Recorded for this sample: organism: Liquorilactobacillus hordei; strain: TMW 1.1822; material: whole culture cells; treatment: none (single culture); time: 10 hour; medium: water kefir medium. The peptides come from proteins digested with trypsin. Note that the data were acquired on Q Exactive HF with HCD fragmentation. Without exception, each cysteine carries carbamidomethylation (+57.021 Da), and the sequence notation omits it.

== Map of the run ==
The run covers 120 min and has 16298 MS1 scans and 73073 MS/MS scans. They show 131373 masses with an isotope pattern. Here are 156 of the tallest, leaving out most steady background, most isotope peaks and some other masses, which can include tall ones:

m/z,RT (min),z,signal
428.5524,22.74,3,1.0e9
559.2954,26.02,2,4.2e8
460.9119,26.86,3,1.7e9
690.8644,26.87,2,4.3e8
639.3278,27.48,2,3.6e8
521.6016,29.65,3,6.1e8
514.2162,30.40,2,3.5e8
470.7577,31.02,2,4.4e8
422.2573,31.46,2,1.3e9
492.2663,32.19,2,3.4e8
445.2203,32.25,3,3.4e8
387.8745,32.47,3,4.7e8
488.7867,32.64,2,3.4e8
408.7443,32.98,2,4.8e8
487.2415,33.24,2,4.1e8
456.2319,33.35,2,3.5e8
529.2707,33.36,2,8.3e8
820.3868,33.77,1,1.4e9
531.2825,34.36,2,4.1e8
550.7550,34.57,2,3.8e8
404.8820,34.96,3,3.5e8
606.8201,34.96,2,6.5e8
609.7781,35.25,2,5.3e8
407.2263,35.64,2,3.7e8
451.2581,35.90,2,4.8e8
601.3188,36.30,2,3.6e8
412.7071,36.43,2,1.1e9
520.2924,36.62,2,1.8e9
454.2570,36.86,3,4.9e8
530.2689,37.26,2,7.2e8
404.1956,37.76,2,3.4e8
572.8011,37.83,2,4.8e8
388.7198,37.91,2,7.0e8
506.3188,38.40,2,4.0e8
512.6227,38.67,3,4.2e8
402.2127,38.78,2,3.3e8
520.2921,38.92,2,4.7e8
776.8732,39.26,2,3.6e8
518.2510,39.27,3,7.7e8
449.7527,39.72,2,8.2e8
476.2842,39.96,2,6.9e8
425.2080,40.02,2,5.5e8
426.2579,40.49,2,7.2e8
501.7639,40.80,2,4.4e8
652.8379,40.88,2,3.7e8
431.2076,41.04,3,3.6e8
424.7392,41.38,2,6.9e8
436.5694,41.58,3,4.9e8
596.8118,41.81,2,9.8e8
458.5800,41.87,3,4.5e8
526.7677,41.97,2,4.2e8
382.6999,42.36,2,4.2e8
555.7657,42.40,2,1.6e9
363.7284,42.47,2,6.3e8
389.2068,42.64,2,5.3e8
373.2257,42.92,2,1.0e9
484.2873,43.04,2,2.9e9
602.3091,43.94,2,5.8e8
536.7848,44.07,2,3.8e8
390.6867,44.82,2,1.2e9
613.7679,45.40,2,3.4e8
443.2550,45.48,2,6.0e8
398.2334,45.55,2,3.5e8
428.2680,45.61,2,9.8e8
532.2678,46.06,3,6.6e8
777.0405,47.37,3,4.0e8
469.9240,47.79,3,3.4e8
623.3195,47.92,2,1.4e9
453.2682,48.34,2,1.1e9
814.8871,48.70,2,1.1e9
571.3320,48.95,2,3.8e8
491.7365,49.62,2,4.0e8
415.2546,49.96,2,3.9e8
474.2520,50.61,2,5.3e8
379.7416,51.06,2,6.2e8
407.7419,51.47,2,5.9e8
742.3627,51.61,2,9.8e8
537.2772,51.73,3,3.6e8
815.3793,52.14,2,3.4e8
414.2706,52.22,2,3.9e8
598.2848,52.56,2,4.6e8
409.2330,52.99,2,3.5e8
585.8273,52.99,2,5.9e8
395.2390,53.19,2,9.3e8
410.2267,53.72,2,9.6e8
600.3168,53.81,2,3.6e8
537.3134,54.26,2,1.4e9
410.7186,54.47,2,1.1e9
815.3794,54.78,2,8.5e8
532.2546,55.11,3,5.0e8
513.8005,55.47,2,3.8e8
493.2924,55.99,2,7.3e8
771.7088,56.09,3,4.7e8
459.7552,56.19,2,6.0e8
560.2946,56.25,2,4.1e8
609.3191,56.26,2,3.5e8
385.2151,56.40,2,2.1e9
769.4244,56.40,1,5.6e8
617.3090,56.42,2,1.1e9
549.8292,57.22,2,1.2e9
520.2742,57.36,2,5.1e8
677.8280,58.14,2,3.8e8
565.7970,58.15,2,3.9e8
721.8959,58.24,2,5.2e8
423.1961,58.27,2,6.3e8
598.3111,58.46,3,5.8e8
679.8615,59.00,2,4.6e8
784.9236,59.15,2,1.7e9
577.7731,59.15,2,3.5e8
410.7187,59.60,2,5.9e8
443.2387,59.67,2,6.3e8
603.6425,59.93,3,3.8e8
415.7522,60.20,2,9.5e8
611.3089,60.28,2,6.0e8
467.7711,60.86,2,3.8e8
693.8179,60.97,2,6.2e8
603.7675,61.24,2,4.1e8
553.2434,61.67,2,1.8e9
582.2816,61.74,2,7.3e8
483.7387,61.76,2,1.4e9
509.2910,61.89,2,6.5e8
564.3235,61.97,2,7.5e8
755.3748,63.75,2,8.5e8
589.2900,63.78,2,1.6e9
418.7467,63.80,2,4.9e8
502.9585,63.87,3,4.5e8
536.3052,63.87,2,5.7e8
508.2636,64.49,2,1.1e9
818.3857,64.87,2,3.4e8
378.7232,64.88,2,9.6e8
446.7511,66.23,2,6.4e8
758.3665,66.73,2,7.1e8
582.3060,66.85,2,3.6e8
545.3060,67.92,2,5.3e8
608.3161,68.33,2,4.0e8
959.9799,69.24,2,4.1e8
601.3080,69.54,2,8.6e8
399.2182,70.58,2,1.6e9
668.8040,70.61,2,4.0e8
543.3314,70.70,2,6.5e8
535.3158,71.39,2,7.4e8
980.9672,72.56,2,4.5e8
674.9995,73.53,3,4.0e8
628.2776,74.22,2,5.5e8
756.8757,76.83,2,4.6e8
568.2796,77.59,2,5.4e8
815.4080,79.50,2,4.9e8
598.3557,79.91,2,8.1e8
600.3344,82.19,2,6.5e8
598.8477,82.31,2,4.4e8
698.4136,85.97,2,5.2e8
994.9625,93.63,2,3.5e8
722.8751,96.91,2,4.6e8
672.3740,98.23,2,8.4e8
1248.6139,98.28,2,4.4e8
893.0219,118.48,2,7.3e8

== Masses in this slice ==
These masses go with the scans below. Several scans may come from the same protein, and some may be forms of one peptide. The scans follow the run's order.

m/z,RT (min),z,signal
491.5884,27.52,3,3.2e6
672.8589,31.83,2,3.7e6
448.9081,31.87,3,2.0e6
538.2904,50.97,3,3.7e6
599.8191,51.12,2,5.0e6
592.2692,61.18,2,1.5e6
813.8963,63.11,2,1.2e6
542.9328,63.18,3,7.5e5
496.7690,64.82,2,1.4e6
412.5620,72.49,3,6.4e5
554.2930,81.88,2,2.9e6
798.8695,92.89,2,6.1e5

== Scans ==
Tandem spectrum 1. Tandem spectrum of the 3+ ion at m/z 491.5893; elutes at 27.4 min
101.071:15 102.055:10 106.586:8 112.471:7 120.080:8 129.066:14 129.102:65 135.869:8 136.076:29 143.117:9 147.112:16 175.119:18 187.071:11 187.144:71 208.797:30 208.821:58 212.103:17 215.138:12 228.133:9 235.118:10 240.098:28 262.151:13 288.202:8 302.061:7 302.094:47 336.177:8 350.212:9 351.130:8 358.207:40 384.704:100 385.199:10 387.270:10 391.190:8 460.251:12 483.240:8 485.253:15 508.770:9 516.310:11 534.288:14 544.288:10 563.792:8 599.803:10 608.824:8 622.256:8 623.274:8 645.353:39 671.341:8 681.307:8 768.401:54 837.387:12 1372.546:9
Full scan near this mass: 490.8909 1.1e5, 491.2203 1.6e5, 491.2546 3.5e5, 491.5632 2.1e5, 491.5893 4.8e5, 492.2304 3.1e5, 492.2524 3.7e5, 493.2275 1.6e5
Peptide: QQQANEKEEVIR with an M+1 precursor (0.99)
From: Endonuclease MutS2 (mutS2, A0A3S6QP20, Liquorilactobacillus hordei)
Peak assignments: {"101.071": "a1", "102.055": "imm. E", "175.119": "y1", "240.098": "b2-NH3", "288.202": "y2", "387.270": "y3", "485.253": "prec-H2O+++", "508.770": "y8++", "516.310": "y4", "544.288": "y9++", "599.803": "y10-NH3++", "645.353": "y5"}

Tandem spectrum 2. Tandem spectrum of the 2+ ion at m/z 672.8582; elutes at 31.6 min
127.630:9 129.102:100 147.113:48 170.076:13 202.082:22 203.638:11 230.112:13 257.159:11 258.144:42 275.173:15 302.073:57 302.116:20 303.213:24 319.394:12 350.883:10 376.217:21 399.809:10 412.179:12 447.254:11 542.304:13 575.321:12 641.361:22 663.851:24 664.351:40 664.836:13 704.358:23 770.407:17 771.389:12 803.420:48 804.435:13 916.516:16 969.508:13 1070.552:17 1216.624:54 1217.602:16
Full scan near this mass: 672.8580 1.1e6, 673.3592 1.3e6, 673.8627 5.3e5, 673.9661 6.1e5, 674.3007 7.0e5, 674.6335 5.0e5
Peptide: KGNEIVEQATQK (0.99)
From: Endonuclease MutS2 (mutS2, A0A3S6QP20, Liquorilactobacillus hordei)
Peak assignments: {"129.102": "y1-H2O", "147.113": "y1", "230.112": "int(TQ)", "257.159": "y2-H2O", "258.144": "y2-NH3", "275.173": "y2", "376.217": "y3", "412.179": "b4-NH3", "447.254": "y4", "575.321": "y5", "641.361": "b6", "663.851": "prec-H2O++", "664.351": "prec-NH3++", "704.358": "y6", "770.407": "b7", "803.420": "y7", "916.516": "y8", "969.508": "b9", "1070.552": "b10", "1216.624": "y11"}

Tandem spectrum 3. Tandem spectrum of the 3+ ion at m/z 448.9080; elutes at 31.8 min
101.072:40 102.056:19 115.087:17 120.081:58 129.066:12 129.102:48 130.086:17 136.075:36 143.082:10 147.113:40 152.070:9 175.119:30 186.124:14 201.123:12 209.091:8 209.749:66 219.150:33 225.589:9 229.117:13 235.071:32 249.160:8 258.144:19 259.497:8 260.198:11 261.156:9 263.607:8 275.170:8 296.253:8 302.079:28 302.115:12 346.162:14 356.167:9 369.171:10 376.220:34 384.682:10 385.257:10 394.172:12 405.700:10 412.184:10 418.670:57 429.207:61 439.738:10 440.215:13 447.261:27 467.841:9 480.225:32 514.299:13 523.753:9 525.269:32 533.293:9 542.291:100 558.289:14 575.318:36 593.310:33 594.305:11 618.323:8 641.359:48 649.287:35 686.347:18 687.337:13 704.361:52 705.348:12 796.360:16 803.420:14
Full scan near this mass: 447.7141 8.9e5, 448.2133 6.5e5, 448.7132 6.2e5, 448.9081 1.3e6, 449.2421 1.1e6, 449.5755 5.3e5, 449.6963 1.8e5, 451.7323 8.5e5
The same neutral mass as scan 2, at another charge and at about the same time. The peaks in common include that scan's b6, y1, y2, y3, y4, y5, y6 and y7.
Peptide: KGNEIVEQATQK (0.99)
From: Endonuclease MutS2 (mutS2, A0A3S6QP20, Liquorilactobacillus hordei)
Peak assignments: {"101.072": "imm. Q", "102.056": "imm. E", "129.102": "y1-H2O", "130.086": "y1-NH3", "147.113": "y1", "186.124": "b2", "258.144": "y2-NH3", "275.170": "y2", "376.220": "y3", "412.184": "b4-NH3", "429.207": "b4", "447.261": "y4", "514.299": "a5", "525.269": "b5-NH3", "542.291": "b5", "558.289": "y5-NH3", "575.318": "y5", "641.359": "b6", "686.347": "y6-H2O", "687.337": "y6-NH3", "704.361": "y6", "803.420": "y7"}

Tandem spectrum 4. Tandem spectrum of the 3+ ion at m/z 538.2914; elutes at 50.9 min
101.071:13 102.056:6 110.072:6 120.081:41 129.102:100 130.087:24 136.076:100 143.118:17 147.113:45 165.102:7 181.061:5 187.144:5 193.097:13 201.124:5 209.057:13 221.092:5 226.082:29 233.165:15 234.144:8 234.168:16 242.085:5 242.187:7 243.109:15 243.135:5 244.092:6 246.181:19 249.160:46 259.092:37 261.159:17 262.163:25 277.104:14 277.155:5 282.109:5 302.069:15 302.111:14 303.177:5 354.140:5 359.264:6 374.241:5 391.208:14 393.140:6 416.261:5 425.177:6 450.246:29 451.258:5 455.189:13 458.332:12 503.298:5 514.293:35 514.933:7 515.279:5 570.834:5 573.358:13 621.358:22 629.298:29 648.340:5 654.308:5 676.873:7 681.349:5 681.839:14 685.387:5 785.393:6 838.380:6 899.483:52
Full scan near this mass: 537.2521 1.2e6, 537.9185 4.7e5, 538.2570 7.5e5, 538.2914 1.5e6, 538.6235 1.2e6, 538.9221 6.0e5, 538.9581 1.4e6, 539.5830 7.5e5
Peptide: ENQTLKPNDDVLVK (0.99)
From: Endonuclease MutS2 (mutS2, A0A3S6QP20, Liquorilactobacillus hordei)
Peak assignments: {"101.071": "imm. Q", "102.056": "a1", "129.102": "y1-H2O", "130.087": "y1-NH3", "147.113": "y1", "226.082": "b2-H2O", "244.092": "b2", "246.181": "y2", "354.140": "b3-H2O", "359.264": "y3", "450.246": "y8++", "455.189": "b4-H2O", "458.332": "y4", "514.293": "y9++", "570.834": "y10++", "573.358": "y5", "621.358": "y11++", "654.308": "int(PNDDVL)", "676.873": "y12-NH3++", "685.387": "y12++", "785.393": "y7-NH3", "899.483": "y8"}

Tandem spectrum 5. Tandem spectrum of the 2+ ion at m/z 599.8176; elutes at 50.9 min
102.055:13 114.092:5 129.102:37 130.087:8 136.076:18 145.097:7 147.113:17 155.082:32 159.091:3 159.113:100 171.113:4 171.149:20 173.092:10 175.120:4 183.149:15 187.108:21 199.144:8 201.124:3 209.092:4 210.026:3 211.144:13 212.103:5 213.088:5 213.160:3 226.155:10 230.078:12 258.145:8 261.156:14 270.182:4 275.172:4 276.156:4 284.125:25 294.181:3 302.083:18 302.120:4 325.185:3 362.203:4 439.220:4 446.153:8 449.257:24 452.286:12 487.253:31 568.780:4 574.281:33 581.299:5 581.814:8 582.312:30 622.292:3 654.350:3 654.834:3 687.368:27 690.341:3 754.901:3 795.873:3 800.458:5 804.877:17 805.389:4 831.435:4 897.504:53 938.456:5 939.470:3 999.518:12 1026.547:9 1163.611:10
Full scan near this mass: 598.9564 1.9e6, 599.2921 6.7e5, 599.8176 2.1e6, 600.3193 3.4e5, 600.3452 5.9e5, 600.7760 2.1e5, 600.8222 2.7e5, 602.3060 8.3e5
Peptide: ATEPLLSPENK (0.99)
From: Endonuclease MutS2 (mutS2, A0A3S6QP20, Liquorilactobacillus hordei)
Peak assignments: {"102.055": "imm. E", "129.102": "y1-H2O", "130.087": "y1-NH3", "145.097": "a2", "147.113": "y1", "155.082": "b2-H2O", "173.092": "b2", "261.156": "y2", "284.125": "b3-H2O", "449.257": "y8++", "487.253": "y4", "574.281": "y5", "687.368": "y6", "800.458": "y7", "897.504": "y8", "1026.547": "y9"}

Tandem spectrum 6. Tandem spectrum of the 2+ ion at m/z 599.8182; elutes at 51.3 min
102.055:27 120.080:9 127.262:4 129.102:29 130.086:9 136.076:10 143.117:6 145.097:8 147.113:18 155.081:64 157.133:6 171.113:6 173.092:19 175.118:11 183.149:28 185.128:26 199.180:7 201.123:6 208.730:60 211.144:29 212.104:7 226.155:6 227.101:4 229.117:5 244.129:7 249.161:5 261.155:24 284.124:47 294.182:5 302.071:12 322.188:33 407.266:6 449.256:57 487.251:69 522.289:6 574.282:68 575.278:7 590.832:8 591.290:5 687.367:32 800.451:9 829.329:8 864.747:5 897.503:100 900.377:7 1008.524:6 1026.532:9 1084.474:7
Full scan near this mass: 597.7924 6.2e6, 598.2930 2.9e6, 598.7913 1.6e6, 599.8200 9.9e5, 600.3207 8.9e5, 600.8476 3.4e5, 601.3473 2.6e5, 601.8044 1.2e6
Same precursor as scan 5 and at about the same time. Recurring here: that scan's y1, y2, y4, y5, y6, y7, y8 and y8++.
Peptide: ATEPLLSPENK (0.99)
From: Endonuclease MutS2 (mutS2, A0A3S6QP20, Liquorilactobacillus hordei)
Peak assignments: {"102.055": "imm. E", "129.102": "y1-H2O", "130.086": "y1-NH3", "145.097": "a2", "147.113": "y1", "155.081": "b2-H2O", "173.092": "b2", "183.149": "int(PL-CO)", "201.123": "int(LS)", "211.144": "int(PL)", "227.101": "int(EP)", "244.129": "y2-NH3", "261.155": "y2", "284.124": "b3-H2O", "449.256": "y8++", "487.251": "y4", "574.282": "y5", "687.367": "y6", "800.451": "y7", "897.503": "y8"}

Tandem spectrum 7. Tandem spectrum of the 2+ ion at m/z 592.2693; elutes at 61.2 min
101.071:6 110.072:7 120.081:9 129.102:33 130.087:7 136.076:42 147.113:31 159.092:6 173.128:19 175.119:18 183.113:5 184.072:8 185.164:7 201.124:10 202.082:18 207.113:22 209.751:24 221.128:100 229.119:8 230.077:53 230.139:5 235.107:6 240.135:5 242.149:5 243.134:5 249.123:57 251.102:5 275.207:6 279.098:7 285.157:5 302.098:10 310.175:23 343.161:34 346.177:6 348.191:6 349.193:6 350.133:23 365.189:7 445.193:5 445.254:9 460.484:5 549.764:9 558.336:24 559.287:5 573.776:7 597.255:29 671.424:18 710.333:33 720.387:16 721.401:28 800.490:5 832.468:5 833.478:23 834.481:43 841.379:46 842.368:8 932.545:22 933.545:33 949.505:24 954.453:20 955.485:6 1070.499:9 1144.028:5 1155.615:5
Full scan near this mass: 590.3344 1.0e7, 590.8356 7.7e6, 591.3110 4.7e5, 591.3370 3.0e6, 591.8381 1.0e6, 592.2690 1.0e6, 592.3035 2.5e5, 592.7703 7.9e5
Peptide: NDIMLGDDYK (0.99)
From: Endonuclease MutS2 (mutS2, A0A3S6QP20, Liquorilactobacillus hordei)
Peak assignments: {"129.102": "y1-H2O", "130.087": "y1-NH3", "136.076": "imm. Y", "147.113": "y1", "202.082": "a2", "230.077": "b2", "310.175": "y2", "343.161": "b3", "597.255": "y5", "710.333": "y6", "841.379": "y7", "954.453": "y8"}

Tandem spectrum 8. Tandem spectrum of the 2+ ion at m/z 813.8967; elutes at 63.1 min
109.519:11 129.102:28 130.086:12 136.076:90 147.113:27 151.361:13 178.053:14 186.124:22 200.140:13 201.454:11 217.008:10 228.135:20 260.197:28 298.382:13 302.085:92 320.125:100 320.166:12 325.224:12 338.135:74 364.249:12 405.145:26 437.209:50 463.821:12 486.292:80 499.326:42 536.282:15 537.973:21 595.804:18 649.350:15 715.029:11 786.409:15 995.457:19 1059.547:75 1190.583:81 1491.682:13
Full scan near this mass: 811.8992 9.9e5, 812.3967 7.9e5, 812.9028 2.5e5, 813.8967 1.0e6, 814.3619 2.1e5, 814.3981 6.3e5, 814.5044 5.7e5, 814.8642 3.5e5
Peptide: SSYVMATTHYPELK (0.99)
From: Endonuclease MutS2 (mutS2, A0A3S6QP20, Liquorilactobacillus hordei)
Peak assignments: {"129.102": "y1-H2O", "130.086": "y1-NH3", "136.076": "imm. Y", "147.113": "y1", "260.197": "y2", "320.125": "b3-H2O", "338.135": "b3", "437.209": "b4", "486.292": "y4", "595.804": "y10++", "649.350": "y5", "786.409": "y6", "1059.547": "y9", "1190.583": "y10"}

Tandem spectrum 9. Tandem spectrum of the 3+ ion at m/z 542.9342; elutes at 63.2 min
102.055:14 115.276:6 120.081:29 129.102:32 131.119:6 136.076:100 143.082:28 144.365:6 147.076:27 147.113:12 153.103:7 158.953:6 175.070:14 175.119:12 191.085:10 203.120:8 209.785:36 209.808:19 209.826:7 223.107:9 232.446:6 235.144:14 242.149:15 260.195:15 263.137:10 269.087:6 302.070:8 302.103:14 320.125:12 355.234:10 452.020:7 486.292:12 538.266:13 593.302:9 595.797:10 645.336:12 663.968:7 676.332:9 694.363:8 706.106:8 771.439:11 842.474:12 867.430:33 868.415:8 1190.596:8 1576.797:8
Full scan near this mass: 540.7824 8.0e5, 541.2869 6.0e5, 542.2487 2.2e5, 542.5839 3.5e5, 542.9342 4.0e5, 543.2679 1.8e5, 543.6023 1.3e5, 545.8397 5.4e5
Same neutral mass as scan 8, in a different charge state and at about the same time. The peaks in common include scan 8's y1, y2, y4, y10 and y10++.
Peptide: SSYVMATTHYPELK (0.90)
From: Endonuclease MutS2 (mutS2, A0A3S6QP20, Liquorilactobacillus hordei)
Peak assignments: {"102.055": "imm. E", "129.102": "y1-H2O", "136.076": "imm. Y", "147.076": "a2", "147.113": "y1", "175.070": "b2", "260.195": "y2", "320.125": "b3-H2O", "486.292": "y4", "595.797": "y10++", "645.336": "y11++", "1190.596": "y10"}

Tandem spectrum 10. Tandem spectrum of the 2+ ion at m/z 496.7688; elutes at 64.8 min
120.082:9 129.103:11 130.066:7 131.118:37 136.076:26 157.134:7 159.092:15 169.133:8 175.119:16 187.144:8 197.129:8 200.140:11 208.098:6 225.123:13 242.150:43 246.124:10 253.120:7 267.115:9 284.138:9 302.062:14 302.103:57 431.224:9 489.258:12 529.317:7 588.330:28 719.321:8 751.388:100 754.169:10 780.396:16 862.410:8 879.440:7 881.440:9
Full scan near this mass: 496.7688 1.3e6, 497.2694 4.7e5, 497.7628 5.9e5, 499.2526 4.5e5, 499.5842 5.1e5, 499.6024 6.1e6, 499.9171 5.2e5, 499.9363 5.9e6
Peptide: LQYVWQR (0.99)
From: GNAT family N-acetyltransferase (BSQ49_09150, A0A3S6QQN3, Liquorilactobacillus hordei)
Peak assignments: {"136.076": "imm. Y", "159.092": "imm. W", "175.119": "y1", "225.123": "b2-NH3", "242.150": "b2", "489.258": "y3", "588.330": "y4", "751.388": "y5", "879.440": "y6"}

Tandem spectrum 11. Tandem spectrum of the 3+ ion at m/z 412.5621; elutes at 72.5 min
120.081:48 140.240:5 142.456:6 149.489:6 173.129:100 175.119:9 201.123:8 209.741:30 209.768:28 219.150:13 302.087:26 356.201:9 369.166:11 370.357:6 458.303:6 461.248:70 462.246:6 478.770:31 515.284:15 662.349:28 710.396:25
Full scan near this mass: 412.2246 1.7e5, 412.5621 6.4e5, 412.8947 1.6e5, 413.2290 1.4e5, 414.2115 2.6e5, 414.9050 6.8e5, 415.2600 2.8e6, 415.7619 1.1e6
Peptide: KGITDFLAQSR (0.80)
From: Endonuclease MutS2 (mutS2, A0A3S6QP20, Liquorilactobacillus hordei), if the peptide is right
Peak assignments: {"120.081": "imm. F", "175.119": "y1", "461.248": "y4", "478.770": "b9-H2O++", "515.284": "b5", "662.349": "b6"}

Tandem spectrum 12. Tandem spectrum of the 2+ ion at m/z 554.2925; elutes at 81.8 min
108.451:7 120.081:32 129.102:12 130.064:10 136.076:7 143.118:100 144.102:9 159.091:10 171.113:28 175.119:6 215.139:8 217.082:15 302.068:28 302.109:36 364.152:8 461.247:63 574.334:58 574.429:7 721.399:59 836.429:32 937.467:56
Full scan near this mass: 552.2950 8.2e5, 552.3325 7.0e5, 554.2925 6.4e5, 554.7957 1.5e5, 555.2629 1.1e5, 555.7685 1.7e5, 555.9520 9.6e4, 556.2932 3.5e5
Peptide: GITDFLAQSR (0.99)
From: Endonuclease MutS2 (mutS2, A0A3S6QP20, Liquorilactobacillus hordei)
Peak assignments: {"120.081": "imm. F", "143.118": "a2", "171.113": "b2", "175.119": "y1", "215.139": "int(IT)", "217.082": "int(TD)", "364.152": "int(TDF)", "461.247": "y4", "574.334": "y5", "721.399": "y6", "836.429": "y7", "937.467": "y8"}

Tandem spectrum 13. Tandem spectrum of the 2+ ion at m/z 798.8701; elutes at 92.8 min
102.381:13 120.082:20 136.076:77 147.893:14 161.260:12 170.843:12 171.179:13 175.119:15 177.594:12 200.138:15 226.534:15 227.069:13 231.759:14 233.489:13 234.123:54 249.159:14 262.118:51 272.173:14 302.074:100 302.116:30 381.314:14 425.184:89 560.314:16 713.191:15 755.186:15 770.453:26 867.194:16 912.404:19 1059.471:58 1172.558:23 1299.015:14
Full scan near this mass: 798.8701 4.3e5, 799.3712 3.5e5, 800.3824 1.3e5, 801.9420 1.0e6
Peptide: NFYLFTDNSSNFK (0.90)
From: GNAT family N-acetyltransferase (BSQ49_09150, A0A3S6QQN3, Liquorilactobacillus hordei)
Peak assignments: {"120.082": "imm. F", "136.076": "imm. Y", "234.123": "a2", "262.118": "b2", "425.184": "b3", "912.404": "y8", "1059.471": "y9", "1172.558": "y10"}

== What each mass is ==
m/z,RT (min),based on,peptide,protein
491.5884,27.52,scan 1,QQQANEKEEVIR with an M+1 precursor,mutS2
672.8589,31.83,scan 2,KGNEIVEQATQK,mutS2
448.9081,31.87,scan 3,KGNEIVEQATQK,mutS2
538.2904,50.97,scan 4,ENQTLKPNDDVLVK,mutS2
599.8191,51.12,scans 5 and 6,ATEPLLSPENK,mutS2
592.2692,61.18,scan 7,NDIMLGDDYK,mutS2
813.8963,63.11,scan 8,SSYVMATTHYPELK,mutS2
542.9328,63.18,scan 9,SSYVMATTHYPELK,mutS2
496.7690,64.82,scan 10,LQYVWQR,GNAT family N-acetyltransferase (A0A3S6QQN3)
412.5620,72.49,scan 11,KGITDFLAQSR (uncertain),"mutS2, if the peptide is right"
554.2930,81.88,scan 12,GITDFLAQSR,mutS2
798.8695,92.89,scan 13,NFYLFTDNSSNFK,GNAT family N-acetyltransferase (A0A3S6QQN3)

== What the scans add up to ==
- Scans 1, 2, 3, 4, 5, 6, 7, 8, 9 and 12: 7 peptides of Endonuclease MutS2 (mutS2, A0A3S6QP20, Liquorilactobacillus hordei). These scans cover residues 238-249, 290-300, 319-328, 440-453, 574-585, 636-649 and 754-763 of its 786 residues. Scan 11 may belong here too.
- Scans 10 and 13: 2 peptides of GNAT family N-acetyltransferase (BSQ49_09150, A0A3S6QQN3, Liquorilactobacillus hordei). These scans cover residues 78-84 and 161-173 of its 213 residues.